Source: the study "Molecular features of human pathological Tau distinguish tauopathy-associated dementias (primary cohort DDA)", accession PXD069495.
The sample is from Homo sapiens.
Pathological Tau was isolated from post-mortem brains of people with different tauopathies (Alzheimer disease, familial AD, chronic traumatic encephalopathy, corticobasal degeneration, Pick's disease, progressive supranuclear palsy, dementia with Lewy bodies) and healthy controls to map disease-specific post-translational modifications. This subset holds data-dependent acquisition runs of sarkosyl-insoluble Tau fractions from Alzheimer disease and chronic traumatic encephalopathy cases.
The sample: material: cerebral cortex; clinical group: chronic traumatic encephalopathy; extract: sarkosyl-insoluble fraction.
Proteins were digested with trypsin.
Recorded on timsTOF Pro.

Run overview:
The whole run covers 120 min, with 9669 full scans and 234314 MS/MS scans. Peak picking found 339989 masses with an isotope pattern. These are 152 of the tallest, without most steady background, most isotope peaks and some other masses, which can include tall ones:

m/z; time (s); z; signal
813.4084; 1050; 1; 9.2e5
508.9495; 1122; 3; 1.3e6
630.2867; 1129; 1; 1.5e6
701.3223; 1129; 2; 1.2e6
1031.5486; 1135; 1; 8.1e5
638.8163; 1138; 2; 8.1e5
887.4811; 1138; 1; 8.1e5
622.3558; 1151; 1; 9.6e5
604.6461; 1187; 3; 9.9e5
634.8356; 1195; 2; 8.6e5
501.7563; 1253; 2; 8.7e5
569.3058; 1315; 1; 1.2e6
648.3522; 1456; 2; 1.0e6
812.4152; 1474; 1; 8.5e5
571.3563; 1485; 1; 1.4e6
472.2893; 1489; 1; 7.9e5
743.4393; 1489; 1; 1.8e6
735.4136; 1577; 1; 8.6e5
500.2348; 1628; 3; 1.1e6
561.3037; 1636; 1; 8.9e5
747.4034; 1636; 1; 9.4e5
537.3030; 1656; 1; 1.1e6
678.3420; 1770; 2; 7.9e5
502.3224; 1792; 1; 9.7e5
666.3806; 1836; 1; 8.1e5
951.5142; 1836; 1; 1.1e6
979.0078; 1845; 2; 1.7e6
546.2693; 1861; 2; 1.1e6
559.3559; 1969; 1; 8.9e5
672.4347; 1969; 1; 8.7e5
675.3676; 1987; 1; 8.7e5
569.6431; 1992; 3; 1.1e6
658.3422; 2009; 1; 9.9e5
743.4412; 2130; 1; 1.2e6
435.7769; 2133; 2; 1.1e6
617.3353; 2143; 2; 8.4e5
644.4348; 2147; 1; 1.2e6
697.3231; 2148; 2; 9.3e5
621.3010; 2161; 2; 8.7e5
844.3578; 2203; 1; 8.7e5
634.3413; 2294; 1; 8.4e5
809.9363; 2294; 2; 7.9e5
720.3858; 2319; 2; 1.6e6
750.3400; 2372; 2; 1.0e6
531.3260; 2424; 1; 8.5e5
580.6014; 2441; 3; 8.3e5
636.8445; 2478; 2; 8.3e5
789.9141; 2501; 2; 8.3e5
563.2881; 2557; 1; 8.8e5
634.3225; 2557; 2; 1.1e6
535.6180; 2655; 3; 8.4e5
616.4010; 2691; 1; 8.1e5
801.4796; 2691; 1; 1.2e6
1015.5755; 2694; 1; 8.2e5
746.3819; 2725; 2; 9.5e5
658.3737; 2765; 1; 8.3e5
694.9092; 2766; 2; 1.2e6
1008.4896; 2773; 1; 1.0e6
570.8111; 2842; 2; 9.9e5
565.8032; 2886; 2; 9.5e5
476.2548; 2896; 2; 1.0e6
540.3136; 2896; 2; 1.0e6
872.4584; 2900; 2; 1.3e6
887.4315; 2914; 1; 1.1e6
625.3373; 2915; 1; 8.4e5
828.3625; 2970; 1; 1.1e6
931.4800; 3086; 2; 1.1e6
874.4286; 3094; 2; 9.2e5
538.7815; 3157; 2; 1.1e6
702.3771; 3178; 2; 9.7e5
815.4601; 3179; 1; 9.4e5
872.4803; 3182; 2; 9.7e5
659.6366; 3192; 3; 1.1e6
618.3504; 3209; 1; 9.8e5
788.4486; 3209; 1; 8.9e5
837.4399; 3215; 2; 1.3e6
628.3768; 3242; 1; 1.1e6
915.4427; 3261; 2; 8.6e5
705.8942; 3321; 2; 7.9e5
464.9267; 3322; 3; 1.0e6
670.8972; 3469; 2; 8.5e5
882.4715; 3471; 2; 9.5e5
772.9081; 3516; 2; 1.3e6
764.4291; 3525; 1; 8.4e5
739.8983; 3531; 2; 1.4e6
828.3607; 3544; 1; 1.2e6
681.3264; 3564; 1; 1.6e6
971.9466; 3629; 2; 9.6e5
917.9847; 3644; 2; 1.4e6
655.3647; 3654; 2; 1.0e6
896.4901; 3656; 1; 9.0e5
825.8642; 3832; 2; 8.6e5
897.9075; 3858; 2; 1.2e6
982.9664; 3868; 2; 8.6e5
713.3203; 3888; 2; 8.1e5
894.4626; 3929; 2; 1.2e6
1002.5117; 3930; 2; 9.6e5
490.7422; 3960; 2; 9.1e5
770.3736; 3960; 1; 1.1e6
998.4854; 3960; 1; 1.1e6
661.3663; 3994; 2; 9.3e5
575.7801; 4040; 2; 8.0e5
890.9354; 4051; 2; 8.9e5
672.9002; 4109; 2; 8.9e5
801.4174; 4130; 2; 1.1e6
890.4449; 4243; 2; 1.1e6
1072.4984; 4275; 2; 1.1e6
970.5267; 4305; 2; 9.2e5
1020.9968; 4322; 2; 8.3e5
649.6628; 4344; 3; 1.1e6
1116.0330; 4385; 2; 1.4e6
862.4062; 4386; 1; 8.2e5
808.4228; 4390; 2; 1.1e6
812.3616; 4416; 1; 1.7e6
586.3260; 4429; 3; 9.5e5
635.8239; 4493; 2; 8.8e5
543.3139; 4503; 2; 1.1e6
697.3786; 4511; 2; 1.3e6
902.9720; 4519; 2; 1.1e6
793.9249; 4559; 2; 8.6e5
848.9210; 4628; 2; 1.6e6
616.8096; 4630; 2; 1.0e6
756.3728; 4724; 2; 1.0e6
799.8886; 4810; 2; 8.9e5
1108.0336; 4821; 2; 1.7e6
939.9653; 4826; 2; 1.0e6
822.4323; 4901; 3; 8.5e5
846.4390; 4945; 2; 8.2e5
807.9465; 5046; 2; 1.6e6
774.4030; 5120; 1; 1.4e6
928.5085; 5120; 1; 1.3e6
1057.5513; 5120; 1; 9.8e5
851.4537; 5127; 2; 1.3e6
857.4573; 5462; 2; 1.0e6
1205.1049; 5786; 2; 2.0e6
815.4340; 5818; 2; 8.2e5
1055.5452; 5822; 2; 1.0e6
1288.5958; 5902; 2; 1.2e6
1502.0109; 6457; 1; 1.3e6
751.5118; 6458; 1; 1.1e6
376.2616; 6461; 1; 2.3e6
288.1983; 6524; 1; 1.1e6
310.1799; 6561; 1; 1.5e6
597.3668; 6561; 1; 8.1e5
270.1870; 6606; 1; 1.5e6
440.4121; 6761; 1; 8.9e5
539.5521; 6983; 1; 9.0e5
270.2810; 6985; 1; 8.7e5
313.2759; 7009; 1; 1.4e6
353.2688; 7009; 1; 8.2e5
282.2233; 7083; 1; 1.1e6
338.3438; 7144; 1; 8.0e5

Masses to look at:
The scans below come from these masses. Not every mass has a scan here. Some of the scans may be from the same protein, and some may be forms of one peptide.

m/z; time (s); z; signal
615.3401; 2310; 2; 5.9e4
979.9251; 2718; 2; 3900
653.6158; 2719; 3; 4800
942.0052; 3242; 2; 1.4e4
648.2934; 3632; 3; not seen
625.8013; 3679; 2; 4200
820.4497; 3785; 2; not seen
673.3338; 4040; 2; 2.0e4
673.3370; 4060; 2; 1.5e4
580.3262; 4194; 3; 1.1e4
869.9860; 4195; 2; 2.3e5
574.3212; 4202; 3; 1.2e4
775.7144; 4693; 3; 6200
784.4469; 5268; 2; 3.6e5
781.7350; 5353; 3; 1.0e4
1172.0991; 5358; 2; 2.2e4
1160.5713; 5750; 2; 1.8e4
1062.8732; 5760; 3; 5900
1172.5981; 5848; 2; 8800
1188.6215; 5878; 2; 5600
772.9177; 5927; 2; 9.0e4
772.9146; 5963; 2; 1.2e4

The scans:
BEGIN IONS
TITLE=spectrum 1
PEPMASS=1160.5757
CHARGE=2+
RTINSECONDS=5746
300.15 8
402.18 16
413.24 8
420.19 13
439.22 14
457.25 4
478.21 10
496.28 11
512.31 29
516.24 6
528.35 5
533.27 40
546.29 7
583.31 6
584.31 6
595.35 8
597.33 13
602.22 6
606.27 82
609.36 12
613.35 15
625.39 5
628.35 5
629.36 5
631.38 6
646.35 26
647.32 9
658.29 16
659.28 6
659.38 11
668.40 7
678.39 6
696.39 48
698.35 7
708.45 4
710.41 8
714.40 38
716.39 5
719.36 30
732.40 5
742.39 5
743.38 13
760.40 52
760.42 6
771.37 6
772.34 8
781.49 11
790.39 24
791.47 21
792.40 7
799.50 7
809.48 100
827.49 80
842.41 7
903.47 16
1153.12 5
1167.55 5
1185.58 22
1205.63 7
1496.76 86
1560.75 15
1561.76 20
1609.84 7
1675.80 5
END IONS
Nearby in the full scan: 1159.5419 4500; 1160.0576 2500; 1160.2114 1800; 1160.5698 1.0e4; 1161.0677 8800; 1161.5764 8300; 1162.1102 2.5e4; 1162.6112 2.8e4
Plausible peptides:
1. NFSAIINPPQAC(triox)ILAIGASEDK (0.40)
Source protein: Dihydrolipoyllysine-residue acetyltransferase component of pyruvate dehydrogenase complex, mitochondrial (DLAT, P10515), if the peptide is right
Fragment ions: 402.18 -> b4-H2O | 420.19 -> b4 | 478.21 -> y4 | 516.24 -> b5-NH3 | 533.27 -> b5 | 606.27 -> y6 | 628.35 -> b6-H2O | 646.35 -> b6 | 658.29 -> int PPQAC(triox)I | 719.36 -> y7 | 732.40 -> a7 | 742.39 -> b7-H2O | 743.38 -> b7-NH3 | 760.40 -> b7 | 790.39 -> y8 | 903.47 -> y9 | 1167.55 -> y11 | 1560.75 -> y15 | 1561.76 -> y15+i

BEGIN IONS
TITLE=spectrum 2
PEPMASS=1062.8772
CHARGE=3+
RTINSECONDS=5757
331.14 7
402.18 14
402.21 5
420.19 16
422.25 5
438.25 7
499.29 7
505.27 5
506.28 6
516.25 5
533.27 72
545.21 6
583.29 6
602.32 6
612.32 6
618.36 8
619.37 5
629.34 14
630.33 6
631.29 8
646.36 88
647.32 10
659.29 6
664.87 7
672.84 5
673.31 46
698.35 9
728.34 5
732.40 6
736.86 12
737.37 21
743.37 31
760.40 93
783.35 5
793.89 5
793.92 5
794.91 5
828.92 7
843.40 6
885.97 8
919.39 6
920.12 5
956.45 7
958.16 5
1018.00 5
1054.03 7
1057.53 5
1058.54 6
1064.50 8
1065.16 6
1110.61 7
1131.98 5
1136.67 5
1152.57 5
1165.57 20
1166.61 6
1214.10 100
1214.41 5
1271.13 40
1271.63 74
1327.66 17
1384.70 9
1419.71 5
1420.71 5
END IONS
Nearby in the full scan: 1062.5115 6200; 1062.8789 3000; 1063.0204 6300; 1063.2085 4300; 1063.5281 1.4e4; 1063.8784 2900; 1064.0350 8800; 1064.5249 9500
Plausible peptides:
1. NFSAIINPPQAC(triox)ILAIGASEDKLVPADNEK (0.35)
Source protein: Dihydrolipoyllysine-residue acetyltransferase component of pyruvate dehydrogenase complex, mitochondrial (DLAT, P10515), if the peptide is right
Fragment ions: 331.14 -> b3-H2O | 402.18 -> b4-H2O | 420.19 -> b4 | 516.25 -> b5-NH3 | 533.27 -> b5 | 618.36 -> a6 | 646.36 -> b6 | 672.84 -> y12^2 | 673.31 -> y6 | 736.86 -> y14^2 | 737.37 -> y14^2+i | 743.37 -> b7-NH3 | 760.40 -> b7 | 828.92 -> y16^2 | 1165.57 -> y22^2 | 1214.10 -> y23^2 | 1271.13 -> y24^2 | 1271.63 -> y24^2+i | 1327.66 -> y25^2 | 1419.71 -> y27^2

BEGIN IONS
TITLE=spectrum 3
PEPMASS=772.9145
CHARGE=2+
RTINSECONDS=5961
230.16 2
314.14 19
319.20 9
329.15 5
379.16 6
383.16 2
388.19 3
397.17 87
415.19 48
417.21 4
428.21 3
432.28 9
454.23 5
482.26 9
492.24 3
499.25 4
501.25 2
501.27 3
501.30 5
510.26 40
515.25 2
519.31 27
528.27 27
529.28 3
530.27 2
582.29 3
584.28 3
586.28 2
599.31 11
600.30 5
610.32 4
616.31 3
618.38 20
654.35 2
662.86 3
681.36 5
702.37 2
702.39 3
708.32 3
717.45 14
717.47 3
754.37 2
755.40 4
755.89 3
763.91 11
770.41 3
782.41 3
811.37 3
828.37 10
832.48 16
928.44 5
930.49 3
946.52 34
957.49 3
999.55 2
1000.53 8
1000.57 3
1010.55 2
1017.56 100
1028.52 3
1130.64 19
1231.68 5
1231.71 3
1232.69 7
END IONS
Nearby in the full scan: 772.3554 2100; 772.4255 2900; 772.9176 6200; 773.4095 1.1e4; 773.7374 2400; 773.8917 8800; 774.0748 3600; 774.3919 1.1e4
Plausible peptides:
1. (fo)-GVETIANDVVSLATK (0.90)
Source protein: Dihydrolipoyllysine-residue acetyltransferase component of pyruvate dehydrogenase complex, mitochondrial (DLAT, P10515)
Fragment ions: 314.14 -> b3 | 319.20 -> y3 | 397.17 -> b4-H2O | 415.19 -> b4 | 428.21 -> int NDVV | 432.28 -> y4 | 501.30 -> y5-H2O | 510.26 -> b5-H2O | 519.31 -> y5 | 528.27 -> b5 | 599.31 -> b6 | 618.38 -> y6 | 717.45 -> y7 | 763.91 -> p-H2O^2 | 828.37 -> b8 | 832.48 -> y8 | 946.52 -> y9 | 999.55 -> y10-H2O | 1000.53 -> y10-NH3 | 1017.56 -> y10 | 1130.64 -> y11 | 1231.68 -> y12 | 1232.69 -> y12+i

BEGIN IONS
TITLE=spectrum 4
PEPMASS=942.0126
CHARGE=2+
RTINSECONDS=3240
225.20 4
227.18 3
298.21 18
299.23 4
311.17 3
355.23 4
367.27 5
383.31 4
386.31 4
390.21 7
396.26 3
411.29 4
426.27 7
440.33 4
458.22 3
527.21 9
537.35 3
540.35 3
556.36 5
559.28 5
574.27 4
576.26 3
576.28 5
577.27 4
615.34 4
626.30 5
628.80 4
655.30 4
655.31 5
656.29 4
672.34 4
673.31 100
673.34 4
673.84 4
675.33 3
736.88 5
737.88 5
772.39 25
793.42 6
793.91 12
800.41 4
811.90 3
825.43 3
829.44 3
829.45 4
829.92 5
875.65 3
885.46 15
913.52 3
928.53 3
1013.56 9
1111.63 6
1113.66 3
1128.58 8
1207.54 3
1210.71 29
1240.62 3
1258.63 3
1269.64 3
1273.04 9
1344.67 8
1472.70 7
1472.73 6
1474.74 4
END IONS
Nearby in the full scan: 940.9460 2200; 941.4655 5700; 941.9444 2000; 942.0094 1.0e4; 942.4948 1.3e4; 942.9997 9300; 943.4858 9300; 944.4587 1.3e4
Plausible peptides:
1. ILAIGASEDKLVPADNEK (0.99)
Source protein: Dihydrolipoyllysine-residue acetyltransferase component of pyruvate dehydrogenase complex, mitochondrial (DLAT, P10515)
Fragment ions: 298.21 -> b3 | 383.31 -> a4 | 411.29 -> b4 | 527.21 -> int PADNE | 576.26 -> y5 | 655.30 -> y6-H2O | 656.29 -> y6-NH3 | 673.31 -> y6 | 772.39 -> y7 | 885.46 -> y8 | 1013.56 -> y9 | 1111.63 -> b11 | 1128.58 -> y10 | 1210.71 -> b12 | 1240.62 -> y11-NH3 | 1344.67 -> y12 | 1472.73 -> y14

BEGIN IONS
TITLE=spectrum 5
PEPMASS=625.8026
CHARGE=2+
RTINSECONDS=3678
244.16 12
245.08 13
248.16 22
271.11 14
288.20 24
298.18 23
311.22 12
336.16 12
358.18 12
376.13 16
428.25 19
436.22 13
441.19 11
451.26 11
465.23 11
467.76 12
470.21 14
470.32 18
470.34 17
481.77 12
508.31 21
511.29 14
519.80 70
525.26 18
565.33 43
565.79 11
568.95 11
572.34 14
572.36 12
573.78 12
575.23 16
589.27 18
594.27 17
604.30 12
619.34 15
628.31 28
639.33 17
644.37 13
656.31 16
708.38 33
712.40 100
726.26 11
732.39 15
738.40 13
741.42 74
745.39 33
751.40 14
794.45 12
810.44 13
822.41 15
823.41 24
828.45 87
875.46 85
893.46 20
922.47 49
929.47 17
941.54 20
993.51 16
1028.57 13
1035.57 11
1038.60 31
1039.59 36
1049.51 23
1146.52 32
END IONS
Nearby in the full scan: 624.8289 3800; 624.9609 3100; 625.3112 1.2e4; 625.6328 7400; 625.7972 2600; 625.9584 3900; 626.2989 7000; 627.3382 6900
Plausible peptides:
1. NSC(pam)YFGFITK (0.99)
Source protein: C-Jun-amino-terminal kinase-interacting protein 2 (MAPK8IP2, Q13387)
Fragment ions: 248.16 -> y2 | 376.13 -> b3 | 508.31 -> y4 | 525.26 -> y8^2 | 565.33 -> y5 | 712.40 -> y6 | 726.26 -> b6-NH3 | 875.46 -> y7 | 1049.51 -> y8

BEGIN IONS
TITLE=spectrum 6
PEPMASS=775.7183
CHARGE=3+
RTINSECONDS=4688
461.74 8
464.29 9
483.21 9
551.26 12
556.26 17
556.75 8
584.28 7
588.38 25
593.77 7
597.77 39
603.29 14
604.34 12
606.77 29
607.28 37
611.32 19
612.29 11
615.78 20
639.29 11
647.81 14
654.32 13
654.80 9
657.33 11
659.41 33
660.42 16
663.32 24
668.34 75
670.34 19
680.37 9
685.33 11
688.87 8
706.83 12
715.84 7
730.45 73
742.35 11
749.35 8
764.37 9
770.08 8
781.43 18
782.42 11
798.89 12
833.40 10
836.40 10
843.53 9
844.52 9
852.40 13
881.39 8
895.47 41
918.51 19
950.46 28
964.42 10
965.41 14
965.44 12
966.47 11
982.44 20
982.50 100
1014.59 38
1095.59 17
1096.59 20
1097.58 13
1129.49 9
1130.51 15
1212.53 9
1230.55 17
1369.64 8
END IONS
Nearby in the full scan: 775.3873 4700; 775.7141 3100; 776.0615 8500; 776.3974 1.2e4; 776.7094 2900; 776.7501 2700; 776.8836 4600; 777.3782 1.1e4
Plausible peptides:
1. QPHEFQGGTFTISNLGM(ox)FGIK (0.99)
Source protein: Dihydrolipoyllysine-residue acetyltransferase component of pyruvate dehydrogenase complex, mitochondrial (DLAT, P10515)
Fragment ions: 464.29 -> y4 | 483.21 -> b9-NH3^2 | 556.26 -> b10-H2O^2 | 556.75 -> b10-NH3^2 | 604.34 -> y6-CH4SO | 606.77 -> b11-H2O^2 | 607.28 -> b11-H2O^2+i | 611.32 -> y5 | 615.78 -> b11^2 | 639.29 -> b5 | 663.32 -> b12-H2O^2 | 668.34 -> y6 | 706.83 -> b13-H2O^2 | 715.84 -> b13^2 | 781.43 -> y7 | 881.39 -> b8 | 895.47 -> y8 | 918.51 -> y9-CH4SO | 964.42 -> b9-H2O | 965.41 -> b9-NH3 | 982.44 -> b9 | 982.50 -> y9 | 1095.59 -> y10 | 1096.59 -> y10+i | 1230.55 -> b11

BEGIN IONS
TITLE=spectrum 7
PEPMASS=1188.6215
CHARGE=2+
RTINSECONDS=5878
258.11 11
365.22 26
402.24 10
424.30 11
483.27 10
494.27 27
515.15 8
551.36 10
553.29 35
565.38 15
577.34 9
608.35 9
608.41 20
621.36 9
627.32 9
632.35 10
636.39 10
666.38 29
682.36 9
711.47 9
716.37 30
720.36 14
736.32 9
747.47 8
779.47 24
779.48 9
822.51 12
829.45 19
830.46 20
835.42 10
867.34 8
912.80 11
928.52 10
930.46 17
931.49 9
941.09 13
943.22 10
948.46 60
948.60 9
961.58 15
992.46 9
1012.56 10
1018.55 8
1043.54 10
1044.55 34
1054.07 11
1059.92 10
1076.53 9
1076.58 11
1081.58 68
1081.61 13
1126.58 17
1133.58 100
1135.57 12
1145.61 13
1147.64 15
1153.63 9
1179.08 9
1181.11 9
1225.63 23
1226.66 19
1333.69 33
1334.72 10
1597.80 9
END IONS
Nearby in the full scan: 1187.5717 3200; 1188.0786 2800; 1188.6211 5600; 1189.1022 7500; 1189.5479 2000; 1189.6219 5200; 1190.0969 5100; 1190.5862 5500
Plausible peptides:
1. DVPIGAIIC(triox)ITVGKPEDIEAFK (0.90)
Source protein: Dihydrolipoyllysine-residue acetyltransferase component of pyruvate dehydrogenase complex, mitochondrial (DLAT, P10515)
Fragment ions: 365.22 -> y3 | 494.27 -> y4 | 553.29 -> b6 | 666.38 -> b7 | 779.47 -> b8 | 930.46 -> b9 | 948.46 -> y8 | 1043.54 -> b10 | 1076.58 -> y9 | 1081.58 -> y20^2 | 1126.58 -> b11-H2O | 1133.58 -> y10 | 1225.63 -> b12-H2O | 1333.69 -> y12 | 1597.80 -> y14

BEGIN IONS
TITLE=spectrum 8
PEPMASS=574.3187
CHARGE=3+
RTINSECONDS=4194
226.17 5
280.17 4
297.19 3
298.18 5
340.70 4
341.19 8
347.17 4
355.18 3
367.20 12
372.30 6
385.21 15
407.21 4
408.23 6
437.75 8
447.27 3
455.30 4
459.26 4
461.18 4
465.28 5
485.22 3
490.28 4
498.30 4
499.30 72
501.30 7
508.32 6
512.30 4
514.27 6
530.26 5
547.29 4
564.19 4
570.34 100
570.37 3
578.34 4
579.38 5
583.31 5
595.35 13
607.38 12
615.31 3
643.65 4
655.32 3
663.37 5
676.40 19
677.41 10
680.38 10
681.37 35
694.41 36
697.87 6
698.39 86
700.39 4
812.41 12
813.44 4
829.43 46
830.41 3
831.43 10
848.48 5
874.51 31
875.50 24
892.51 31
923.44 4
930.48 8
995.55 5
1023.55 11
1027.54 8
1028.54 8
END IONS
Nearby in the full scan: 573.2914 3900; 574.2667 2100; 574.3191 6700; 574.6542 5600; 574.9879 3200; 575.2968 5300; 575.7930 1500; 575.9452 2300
Plausible peptides:
1. VPLPSLSPTMQAGT(-h2o)IAR (0.35)
Source protein: Dihydrolipoyllysine-residue acetyltransferase component of pyruvate dehydrogenase complex, mitochondrial (DLAT, P10515), if the peptide is right
Fragment ions: 340.70 -> y7-H2O^2 | 341.19 -> y7-NH3^2 | 385.21 -> int PSLS | 499.30 -> y5 | 514.27 -> y10^2 | 570.34 -> y6 | 579.38 -> a6 | 583.31 -> int PSLSPT | 595.35 -> int PLPSLS | 607.38 -> b6 | 676.40 -> b7-H2O | 680.38 -> y7-H2O | 681.37 -> y7-NH3 | 694.41 -> b7 | 698.39 -> y7 | 812.41 -> y8-NH3 | 829.43 -> y8 | 874.51 -> b9-H2O | 892.51 -> b9 | 930.48 -> y9 | 995.55 -> a10 | 1023.55 -> b10 | 1027.54 -> y10 | 1028.54 -> y10+i

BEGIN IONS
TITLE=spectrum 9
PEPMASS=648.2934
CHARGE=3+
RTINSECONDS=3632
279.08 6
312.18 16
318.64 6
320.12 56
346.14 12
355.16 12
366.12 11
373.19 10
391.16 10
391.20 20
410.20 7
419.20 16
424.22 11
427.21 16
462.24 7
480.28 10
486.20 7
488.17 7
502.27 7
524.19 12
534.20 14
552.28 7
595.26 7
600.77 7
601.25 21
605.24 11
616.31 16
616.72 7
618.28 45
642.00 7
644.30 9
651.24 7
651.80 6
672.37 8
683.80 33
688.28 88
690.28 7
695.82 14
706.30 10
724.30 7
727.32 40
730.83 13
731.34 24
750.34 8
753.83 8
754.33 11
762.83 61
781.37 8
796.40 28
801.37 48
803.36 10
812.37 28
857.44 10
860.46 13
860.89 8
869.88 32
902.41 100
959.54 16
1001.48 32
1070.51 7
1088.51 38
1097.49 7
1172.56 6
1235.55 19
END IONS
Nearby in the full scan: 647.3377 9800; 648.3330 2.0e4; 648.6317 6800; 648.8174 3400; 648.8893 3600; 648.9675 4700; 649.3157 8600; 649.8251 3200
Plausible peptides:
1. GFDVASMM(ox)SVTLSC(pam)DHR (0.98)
Source protein: Dihydrolipoyllysine-residue acetyltransferase component of pyruvate dehydrogenase complex, mitochondrial (DLAT, P10515)
Fragment ions: 279.08 -> int MM(ox) | 312.18 -> y2 | 320.12 -> b3 | 391.20 -> a4 | 419.20 -> b4 | 427.21 -> y3 | 601.25 -> y4 | 618.28 -> y10^2 | 651.80 -> y11-CH4SO^2 | 683.80 -> y11^2 | 688.28 -> y5 | 690.28 -> b7-H2O | 727.32 -> y12^2 | 730.83 -> y13-CH4SO^2 | 753.83 -> y13-H2O^2 | 754.33 -> y13-NH3^2 | 762.83 -> y13^2 | 801.37 -> y6 | 803.36 -> y14-H2O^2 | 812.37 -> y14^2 | 860.89 -> y15-H2O^2 | 869.88 -> y15^2 | 902.41 -> y7 | 1001.48 -> y8 | 1070.51 -> y9-H2O | 1088.51 -> y9 | 1235.55 -> y10

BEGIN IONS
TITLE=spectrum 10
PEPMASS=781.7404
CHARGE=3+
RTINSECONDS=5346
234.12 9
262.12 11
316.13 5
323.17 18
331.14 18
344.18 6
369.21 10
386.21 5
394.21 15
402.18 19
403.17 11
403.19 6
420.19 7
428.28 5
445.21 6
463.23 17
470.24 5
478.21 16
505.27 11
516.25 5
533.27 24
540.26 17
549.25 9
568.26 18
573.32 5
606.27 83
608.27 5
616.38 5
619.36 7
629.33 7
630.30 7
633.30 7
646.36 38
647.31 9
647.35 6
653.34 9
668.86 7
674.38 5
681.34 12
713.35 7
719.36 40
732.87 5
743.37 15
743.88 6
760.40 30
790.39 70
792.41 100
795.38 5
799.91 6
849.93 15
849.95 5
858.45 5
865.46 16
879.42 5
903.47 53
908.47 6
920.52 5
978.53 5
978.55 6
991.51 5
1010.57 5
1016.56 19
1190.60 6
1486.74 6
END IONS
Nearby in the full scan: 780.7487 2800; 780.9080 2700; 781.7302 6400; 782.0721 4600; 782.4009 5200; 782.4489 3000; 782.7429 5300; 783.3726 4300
Plausible peptides:
1. NFSAIINPPQAC(pam)ILAIGASEDK (0.99)
Source protein: Dihydrolipoyllysine-residue acetyltransferase component of pyruvate dehydrogenase complex, mitochondrial (DLAT, P10515)
Fragment ions: 234.12 -> a2 | 262.12 -> b2 | 323.17 -> int PPQ | 331.14 -> b3-H2O | 394.21 -> int PPQA | 402.18 -> b4-H2O | 420.19 -> b4 | 478.21 -> y4 | 505.27 -> a5 | 516.25 -> b5-NH3 | 533.27 -> b5 | 549.25 -> y5 | 606.27 -> y6 | 629.33 -> b6-NH3 | 646.36 -> b6 | 681.34 -> int PPQAC(pam)I | 719.36 -> y7 | 743.37 -> b7-NH3 | 743.88 -> y14^2 | 760.40 -> b7 | 790.39 -> y8 | 792.41 -> y15^2 | 903.47 -> y9 | 1016.56 -> y10 | 1190.60 -> y11 | 1486.74 -> y14

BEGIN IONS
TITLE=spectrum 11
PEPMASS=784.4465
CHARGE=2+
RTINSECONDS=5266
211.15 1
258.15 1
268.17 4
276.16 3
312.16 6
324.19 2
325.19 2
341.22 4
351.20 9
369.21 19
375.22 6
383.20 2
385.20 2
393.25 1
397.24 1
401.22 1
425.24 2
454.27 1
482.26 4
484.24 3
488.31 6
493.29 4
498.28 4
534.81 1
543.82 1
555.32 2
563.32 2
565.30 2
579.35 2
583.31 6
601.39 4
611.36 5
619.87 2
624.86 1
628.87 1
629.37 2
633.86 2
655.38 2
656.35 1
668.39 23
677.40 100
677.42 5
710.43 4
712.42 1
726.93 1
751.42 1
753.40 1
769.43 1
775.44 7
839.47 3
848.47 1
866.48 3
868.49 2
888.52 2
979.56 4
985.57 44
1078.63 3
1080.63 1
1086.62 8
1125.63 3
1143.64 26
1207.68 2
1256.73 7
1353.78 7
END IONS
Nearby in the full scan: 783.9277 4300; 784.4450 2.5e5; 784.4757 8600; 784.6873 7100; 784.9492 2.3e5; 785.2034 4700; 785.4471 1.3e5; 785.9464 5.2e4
Plausible peptides:
1. DVPLGTPLC(pam)IIVEK (0.99)
Source protein: Dihydrolipoyllysine-residue acetyltransferase component of pyruvate dehydrogenase complex, mitochondrial (DLAT, P10515)
Fragment ions: 211.15 -> int PL | 258.15 -> y2-H2O | 268.17 -> int PLG | 276.16 -> y2 | 312.16 -> b3 | 369.21 -> int PLGT | 375.22 -> y3 | 397.24 -> a4 | 401.22 -> int LC(pam)I | 425.24 -> b4 | 454.27 -> a5 | 482.26 -> b5 | 488.31 -> y4 | 493.29 -> y8^2 | 498.28 -> int PLC(pam)I | 534.81 -> y9-H2O^2 | 543.82 -> y9^2 | 555.32 -> a6 | 563.32 -> y10-H2O^2 | 565.30 -> b6-H2O | 579.35 -> int PLGTPL | 583.31 -> b6 | 601.39 -> y5 | 611.36 -> int PLC(pam)II | 619.87 -> y11-H2O^2 | 628.87 -> y11^2 | 629.37 -> y11^2+i | 668.39 -> y12-H2O^2 | 677.40 -> y12^2 | 710.43 -> int PLC(pam)IIV | 726.93 -> y13^2 | 775.44 -> y6 | 888.52 -> y7 | 985.57 -> y8 | 1086.62 -> y9 | 1125.63 -> y10-H2O | 1143.64 -> y10 | 1256.73 -> y11 | 1353.78 -> y12

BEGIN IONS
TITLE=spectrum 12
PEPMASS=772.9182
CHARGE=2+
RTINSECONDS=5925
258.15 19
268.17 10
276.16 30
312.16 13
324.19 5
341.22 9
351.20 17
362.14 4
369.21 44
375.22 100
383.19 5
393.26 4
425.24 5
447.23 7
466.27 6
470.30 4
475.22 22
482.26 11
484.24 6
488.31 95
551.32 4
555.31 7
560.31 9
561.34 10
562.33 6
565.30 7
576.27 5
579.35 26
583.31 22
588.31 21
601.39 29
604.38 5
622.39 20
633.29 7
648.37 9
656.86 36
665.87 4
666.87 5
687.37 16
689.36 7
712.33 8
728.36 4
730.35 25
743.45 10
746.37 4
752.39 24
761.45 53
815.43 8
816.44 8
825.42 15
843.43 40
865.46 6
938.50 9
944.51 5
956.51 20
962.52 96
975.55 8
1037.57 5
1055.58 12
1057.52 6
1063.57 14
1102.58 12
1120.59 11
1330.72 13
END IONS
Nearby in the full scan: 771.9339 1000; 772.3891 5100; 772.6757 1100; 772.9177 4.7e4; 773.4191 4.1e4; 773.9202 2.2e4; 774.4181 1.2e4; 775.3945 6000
Against scan 11, the neutral mass is about 23.06 Da lighter. Shared peaks include that scan's b3, b4, b5, b6, y2, y3, y4 and y5. Shifted by that mass: that scan's y6 to 752.39, y7 to 865.46, y8 to 962.52, y9 to 1063.57, y10 to 1120.59.
Plausible peptides:
1. DVPLGTPLC(triox)IIVEK (0.90)
Source protein: Dihydrolipoyllysine-residue acetyltransferase component of pyruvate dehydrogenase complex, mitochondrial (DLAT, P10515)
Fragment ions: 258.15 -> y2-H2O | 268.17 -> int PLG | 276.16 -> y2 | 312.16 -> b3 | 362.14 -> int PLC(triox) | 369.21 -> int PLGT | 375.22 -> y3 | 425.24 -> b4 | 470.30 -> y4-H2O | 475.22 -> int PLC(triox)I | 482.26 -> b5 | 488.31 -> y4 | 555.31 -> a6 | 565.30 -> b6-H2O | 579.35 -> int PLGTPL | 583.31 -> b6 | 588.31 -> int PLC(triox)II | 601.39 -> y5 | 656.86 -> y12-H2O^2 | 665.87 -> y12^2 | 687.37 -> int PLC(triox)IIV | 752.39 -> y6 | 865.46 -> y7 | 944.51 -> y8-H2O | 962.52 -> y8 | 1057.52 -> b10 | 1063.57 -> y9 | 1102.58 -> y10-H2O | 1120.59 -> y10 | 1330.72 -> y12

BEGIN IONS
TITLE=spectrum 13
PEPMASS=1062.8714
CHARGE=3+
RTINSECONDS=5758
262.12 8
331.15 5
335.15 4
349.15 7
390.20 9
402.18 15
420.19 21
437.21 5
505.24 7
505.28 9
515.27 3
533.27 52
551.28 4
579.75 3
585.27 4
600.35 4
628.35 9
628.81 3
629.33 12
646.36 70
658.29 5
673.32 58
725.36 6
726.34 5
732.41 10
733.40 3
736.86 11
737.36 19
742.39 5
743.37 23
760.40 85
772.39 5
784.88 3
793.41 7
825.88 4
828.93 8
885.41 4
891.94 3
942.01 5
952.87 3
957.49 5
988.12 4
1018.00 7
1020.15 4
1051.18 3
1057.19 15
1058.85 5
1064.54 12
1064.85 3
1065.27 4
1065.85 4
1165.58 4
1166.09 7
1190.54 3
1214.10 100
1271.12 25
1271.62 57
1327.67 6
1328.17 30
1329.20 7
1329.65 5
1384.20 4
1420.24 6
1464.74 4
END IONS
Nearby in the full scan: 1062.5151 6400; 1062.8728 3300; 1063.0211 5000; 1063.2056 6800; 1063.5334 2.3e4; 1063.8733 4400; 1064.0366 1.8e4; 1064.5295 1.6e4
Compared with scan 10, the neutral mass is about 843.39 Da heavier. Shared peaks include scan 10's b2, b4, b5, b6 and b7. Shifted by that mass, divided by the ion's charge: that scan's y14^2 to 1165.58 (y22^2 here), y15^2 to 1214.10 (y23^2 here).
Plausible peptides:
1. NFSAIINPPQAC(triox)ILAIGASEDKLVPADNEK (0.85)
Source protein: Dihydrolipoyllysine-residue acetyltransferase component of pyruvate dehydrogenase complex, mitochondrial (DLAT, P10515)
Fragment ions: 262.12 -> b2 | 331.15 -> b3-H2O | 349.15 -> b3 | 390.20 -> y3 | 402.18 -> b4-H2O | 420.19 -> b4 | 437.21 -> int NPPQ | 505.28 -> a5 | 515.27 -> b5-H2O | 533.27 -> b5 | 628.35 -> b6-H2O | 646.36 -> b6 | 658.29 -> int PPQAC(triox)I | 673.32 -> y6 | 736.86 -> y14^2 | 742.39 -> b7-H2O | 743.37 -> b7-NH3 | 760.40 -> b7 | 772.39 -> y7 | 793.41 -> y15^2 | 828.93 -> y16^2 | 942.01 -> y18^2 | 1057.19 -> p-NH3^3 | 1165.58 -> y22^2 | 1166.09 -> y22^2+i | 1214.10 -> y23^2 | 1271.12 -> y24^2 | 1271.62 -> y24^2+i | 1327.67 -> y25^2 | 1384.20 -> y26^2

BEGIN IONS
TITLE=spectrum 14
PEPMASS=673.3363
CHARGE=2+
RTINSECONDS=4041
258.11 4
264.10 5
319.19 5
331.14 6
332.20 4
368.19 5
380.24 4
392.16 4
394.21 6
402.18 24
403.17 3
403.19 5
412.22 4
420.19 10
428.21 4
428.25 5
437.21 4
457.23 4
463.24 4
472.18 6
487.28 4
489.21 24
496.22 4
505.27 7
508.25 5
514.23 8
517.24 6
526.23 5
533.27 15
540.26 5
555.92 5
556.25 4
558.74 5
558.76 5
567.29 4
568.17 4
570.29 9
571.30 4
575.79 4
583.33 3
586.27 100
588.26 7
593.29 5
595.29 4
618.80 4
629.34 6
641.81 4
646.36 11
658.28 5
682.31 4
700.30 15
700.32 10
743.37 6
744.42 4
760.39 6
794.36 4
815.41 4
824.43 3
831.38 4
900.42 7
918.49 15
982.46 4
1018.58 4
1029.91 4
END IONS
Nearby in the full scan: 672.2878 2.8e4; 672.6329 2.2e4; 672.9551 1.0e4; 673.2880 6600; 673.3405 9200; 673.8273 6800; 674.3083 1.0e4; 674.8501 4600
Relative to scan 10, the neutral mass is about 997.54 Da lighter. Recurring here: scan 10's b4, b5 and b6. Shifted by that mass: scan 10's y14 to 489.21 (y4 here).
Plausible peptides:
1. NFSAIINPPQAC(pam) (0.99)
Source protein: Dihydrolipoyllysine-residue acetyltransferase component of pyruvate dehydrogenase complex, mitochondrial (DLAT, P10515)
Fragment ions: 264.10 -> y2 | 331.14 -> b3-H2O | 392.16 -> y3 | 394.21 -> int PPQA | 402.18 -> b4-H2O | 403.17 -> b4-NH3 | 420.19 -> b4 | 437.21 -> int NPPQ | 472.18 -> y4-NH3 | 489.21 -> y4 | 505.27 -> a5 | 533.27 -> b5 | 586.27 -> y5 | 629.34 -> b6-NH3 | 646.36 -> b6 | 700.30 -> y6 | 743.37 -> b7-NH3

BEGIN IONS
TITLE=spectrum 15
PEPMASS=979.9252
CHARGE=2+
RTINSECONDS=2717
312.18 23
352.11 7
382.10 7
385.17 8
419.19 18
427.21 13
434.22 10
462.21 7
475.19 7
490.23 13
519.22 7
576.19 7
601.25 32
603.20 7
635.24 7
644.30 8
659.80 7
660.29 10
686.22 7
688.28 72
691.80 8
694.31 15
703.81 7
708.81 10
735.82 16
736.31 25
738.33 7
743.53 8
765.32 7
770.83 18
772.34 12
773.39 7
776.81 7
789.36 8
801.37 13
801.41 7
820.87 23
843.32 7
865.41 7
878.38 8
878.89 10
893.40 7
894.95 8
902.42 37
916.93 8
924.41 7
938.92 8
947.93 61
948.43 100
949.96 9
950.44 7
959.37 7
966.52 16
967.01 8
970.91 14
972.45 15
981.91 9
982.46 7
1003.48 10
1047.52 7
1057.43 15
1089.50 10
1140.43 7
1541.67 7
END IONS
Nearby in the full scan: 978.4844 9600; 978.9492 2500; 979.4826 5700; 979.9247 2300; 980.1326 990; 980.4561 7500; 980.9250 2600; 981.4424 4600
Against scan 9, this peptide measures about 15.98 Da heavier. The peaks in common include scan 9's b4, y2, y3, y4, y5, y6 and y7. Moved by the same mass, divided by the ion's charge: scan 9's y11^2 to 691.80, y13^2 to 770.83.
Plausible peptides:
1. GFDVASM(ox)M(ox)SVTLSC(pam)DHR (0.99)
Source protein: Dihydrolipoyllysine-residue acetyltransferase component of pyruvate dehydrogenase complex, mitochondrial (DLAT, P10515)
Fragment ions: 312.18 -> y2 | 419.19 -> b4 | 427.21 -> y3 | 490.23 -> b5 | 601.25 -> y4 | 659.80 -> y11-CH4SO^2 | 688.28 -> y5 | 691.80 -> y11^2 | 770.83 -> y13^2 | 801.37 -> y6 | 902.42 -> y7 | 947.93 -> p-CH4SO^2 | 948.43 -> p-CH4SO^2+i | 970.91 -> p-H2O^2 | 1057.43 -> b10

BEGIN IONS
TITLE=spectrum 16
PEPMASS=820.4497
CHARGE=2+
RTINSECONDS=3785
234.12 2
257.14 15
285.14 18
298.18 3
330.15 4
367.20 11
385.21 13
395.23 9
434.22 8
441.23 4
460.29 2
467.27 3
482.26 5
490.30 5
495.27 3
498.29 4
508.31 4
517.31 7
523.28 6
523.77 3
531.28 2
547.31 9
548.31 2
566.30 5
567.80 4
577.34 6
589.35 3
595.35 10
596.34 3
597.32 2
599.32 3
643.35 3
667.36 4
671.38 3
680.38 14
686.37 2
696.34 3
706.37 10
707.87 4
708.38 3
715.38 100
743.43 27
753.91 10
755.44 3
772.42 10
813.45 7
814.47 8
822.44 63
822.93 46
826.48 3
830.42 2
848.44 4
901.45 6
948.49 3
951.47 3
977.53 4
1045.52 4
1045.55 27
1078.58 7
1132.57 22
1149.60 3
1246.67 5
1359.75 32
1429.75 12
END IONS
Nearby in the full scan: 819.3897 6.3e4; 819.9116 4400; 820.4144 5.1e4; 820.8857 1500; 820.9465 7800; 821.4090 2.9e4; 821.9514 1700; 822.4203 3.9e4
Plausible peptides:
1. PLPSLSPTMQAGTIAR (0.90)
Source protein: Dihydrolipoyllysine-residue acetyltransferase component of pyruvate dehydrogenase complex, mitochondrial (DLAT, P10515)
Fragment ions: 298.18 -> int LPS | 385.21 -> int PSLS | 395.23 -> b4 | 460.29 -> y4 | 482.26 -> int PSLSP | 490.30 -> b5-H2O | 508.31 -> b5 | 517.31 -> y5 | 523.28 -> y10^2 | 577.34 -> b6-H2O | 595.35 -> b6 | 706.37 -> y14-H2O^2 | 715.38 -> y14^2 | 830.42 -> y8-NH3 | 948.49 -> y9 | 1045.55 -> y10 | 1132.57 -> y11 | 1429.75 -> y14

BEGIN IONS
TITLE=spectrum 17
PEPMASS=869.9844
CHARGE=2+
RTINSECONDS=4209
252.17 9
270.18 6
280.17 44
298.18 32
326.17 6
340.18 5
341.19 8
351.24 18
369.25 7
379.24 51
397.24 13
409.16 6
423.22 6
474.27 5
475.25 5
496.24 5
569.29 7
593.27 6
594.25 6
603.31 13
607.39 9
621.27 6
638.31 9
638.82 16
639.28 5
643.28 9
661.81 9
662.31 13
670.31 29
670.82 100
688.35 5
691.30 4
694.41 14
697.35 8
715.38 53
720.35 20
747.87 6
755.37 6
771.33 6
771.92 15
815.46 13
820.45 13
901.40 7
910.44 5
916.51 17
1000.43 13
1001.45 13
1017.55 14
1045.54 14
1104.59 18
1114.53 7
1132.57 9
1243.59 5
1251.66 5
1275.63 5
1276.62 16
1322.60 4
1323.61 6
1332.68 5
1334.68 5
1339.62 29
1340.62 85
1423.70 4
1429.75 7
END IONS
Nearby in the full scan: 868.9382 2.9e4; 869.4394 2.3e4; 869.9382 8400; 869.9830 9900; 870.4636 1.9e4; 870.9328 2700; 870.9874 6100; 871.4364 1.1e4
Relative to scan 16, this peptide measures about 99.07 Da heavier. Shared peaks include scan 16's y10, y11, y14 and y14^2. Shifted by that mass: that scan's b5 to 607.39 (b6 here), b6 to 694.41 (b7 here).
Plausible peptides:
1. VPLPSLSPTMQAGTIAR (0.90)
Source protein: Dihydrolipoyllysine-residue acetyltransferase component of pyruvate dehydrogenase complex, mitochondrial (DLAT, P10515)
Fragment ions: 607.39 -> b6 | 694.41 -> b7 | 715.38 -> y14^2 | 771.92 -> y15^2 | 820.45 -> y16^2 | 1045.54 -> y10 | 1132.57 -> y11 | 1332.68 -> y13 | 1429.75 -> y14

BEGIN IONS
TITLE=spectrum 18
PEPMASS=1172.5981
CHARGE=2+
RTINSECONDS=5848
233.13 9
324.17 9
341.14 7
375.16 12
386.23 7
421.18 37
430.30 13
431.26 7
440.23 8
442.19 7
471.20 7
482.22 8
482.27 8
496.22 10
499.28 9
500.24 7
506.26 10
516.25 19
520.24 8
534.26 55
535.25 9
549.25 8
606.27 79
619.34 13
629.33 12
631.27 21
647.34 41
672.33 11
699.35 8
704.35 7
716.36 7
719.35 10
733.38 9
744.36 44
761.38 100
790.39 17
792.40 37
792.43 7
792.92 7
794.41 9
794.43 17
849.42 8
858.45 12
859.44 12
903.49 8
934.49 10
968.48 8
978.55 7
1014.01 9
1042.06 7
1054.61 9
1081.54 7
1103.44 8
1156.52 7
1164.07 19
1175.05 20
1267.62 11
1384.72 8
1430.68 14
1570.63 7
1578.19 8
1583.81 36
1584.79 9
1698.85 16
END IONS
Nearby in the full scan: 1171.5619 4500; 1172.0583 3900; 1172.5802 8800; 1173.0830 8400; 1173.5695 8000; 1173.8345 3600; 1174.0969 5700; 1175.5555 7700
Compared with scan 10, the neutral mass is about 0.98 Da heavier. The peaks in common include that scan's y5, y6, y7, y8, y9 and y15^2. Moved by the same mass: that scan's b4 to 421.18, b5 to 534.26, b6 to 647.34, b7 to 761.38.
Plausible peptides:
1. N(deam)FSAIINPPQAC(pam)ILAIGASEDK (0.90)
Source protein: Dihydrolipoyllysine-residue acetyltransferase component of pyruvate dehydrogenase complex, mitochondrial (DLAT, P10515)
Fragment ions: 421.18 -> b4 | 471.20 -> int PQAC(pam) | 506.26 -> a5 | 516.25 -> b5-H2O | 534.26 -> b5 | 549.25 -> y5 | 606.27 -> y6 | 619.34 -> a6 | 629.33 -> b6-H2O | 647.34 -> b6 | 719.35 -> y7 | 744.36 -> b7-NH3 | 761.38 -> b7 | 790.39 -> y8 | 792.40 -> y15^2 | 849.42 -> y16^2 | 858.45 -> b8 | 859.44 -> b8+i | 903.49 -> y9 | 1164.07 -> p-NH3^2 | 1583.81 -> y15

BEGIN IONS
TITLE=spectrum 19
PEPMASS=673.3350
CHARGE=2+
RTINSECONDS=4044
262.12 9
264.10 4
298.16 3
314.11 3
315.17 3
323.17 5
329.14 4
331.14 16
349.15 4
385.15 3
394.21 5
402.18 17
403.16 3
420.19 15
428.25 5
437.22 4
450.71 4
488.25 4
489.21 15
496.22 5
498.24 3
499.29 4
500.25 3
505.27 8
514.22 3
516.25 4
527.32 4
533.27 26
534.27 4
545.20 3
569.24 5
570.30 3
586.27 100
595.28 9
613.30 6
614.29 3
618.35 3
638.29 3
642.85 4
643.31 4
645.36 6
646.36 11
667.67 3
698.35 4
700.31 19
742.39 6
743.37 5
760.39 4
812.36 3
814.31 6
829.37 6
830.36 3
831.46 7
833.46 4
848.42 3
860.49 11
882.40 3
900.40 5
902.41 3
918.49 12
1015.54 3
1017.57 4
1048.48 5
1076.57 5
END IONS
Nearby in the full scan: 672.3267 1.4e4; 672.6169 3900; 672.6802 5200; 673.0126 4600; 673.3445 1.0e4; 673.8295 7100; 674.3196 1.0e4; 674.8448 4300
Same precursor as scan 14 and at about the same time. The peaks in common include scan 14's b4, b5, b6, y2, y4, y5 and y6.
Plausible peptides:
1. NFSAIINPPQAC(pam) (0.99)
Source protein: Dihydrolipoyllysine-residue acetyltransferase component of pyruvate dehydrogenase complex, mitochondrial (DLAT, P10515)
Fragment ions: 262.12 -> b2 | 264.10 -> y2 | 323.17 -> int PPQ | 331.14 -> b3-H2O | 349.15 -> b3 | 394.21 -> int PPQA | 402.18 -> b4-H2O | 403.16 -> b4-NH3 | 420.19 -> b4 | 489.21 -> y4 | 516.25 -> b5-NH3 | 533.27 -> b5 | 569.24 -> y5-NH3 | 586.27 -> y5 | 646.36 -> b6 | 700.31 -> y6 | 742.39 -> b7-H2O | 743.37 -> b7-NH3

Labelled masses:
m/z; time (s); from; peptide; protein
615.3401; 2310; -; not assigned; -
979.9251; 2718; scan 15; GFDVASM(ox)M(ox)SVTLSC(pam)DHR; DLAT
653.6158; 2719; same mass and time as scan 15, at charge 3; GFDVASM(ox)M(ox)SVTLSC(pam)DHR; DLAT
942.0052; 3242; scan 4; ILAIGASEDKLVPADNEK; DLAT
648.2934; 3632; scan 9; GFDVASMM(ox)SVTLSC(pam)DHR; DLAT
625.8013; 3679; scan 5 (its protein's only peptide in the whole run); NSC(pam)YFGFITK; MAPK8IP2 (rests on one peptide)
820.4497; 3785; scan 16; PLPSLSPTMQAGTIAR; DLAT
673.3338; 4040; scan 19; NFSAIINPPQAC(pam); DLAT
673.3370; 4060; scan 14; NFSAIINPPQAC(pam); DLAT
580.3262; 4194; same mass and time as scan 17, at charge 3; VPLPSLSPTMQAGTIAR; DLAT
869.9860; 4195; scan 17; VPLPSLSPTMQAGTIAR; DLAT
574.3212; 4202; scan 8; VPLPSLSPTMQAGT(-h2o)IAR (only a guess); DLAT, if the peptide is right
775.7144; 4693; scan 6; QPHEFQGGTFTISNLGM(ox)FGIK; DLAT
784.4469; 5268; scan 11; DVPLGTPLC(pam)IIVEK; DLAT
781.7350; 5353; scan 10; NFSAIINPPQAC(pam)ILAIGASEDK; DLAT
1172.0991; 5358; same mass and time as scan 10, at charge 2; NFSAIINPPQAC(pam)ILAIGASEDK; DLAT
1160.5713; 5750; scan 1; NFSAIINPPQAC(triox)ILAIGASEDK (only a guess); DLAT, if the peptide is right
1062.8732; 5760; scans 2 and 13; NFSAIINPPQAC(triox)ILAIGASEDKLVPADNEK; DLAT
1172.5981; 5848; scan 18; N(deam)FSAIINPPQAC(pam)ILAIGASEDK; DLAT
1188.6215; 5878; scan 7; DVPIGAIIC(triox)ITVGKPEDIEAFK; DLAT
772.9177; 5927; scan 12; DVPLGTPLC(triox)IIVEK; DLAT
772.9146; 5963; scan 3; (fo)-GVETIANDVVSLATK; DLAT

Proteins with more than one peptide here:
- Scans 3, 4, 6, 7, 9, 10, 11, 12, 13, 14, 15, 16, 17, 18 and 19: 11 peptides of Dihydrolipoyllysine-residue acetyltransferase component of pyruvate dehydrogenase complex, mitochondrial (DLAT, P10515). These scans cover residues 94-110, 156-177, 283-296, 533-547 and 554-621 of its 647 residues. Scans 1, 2 and 8 may belong here too.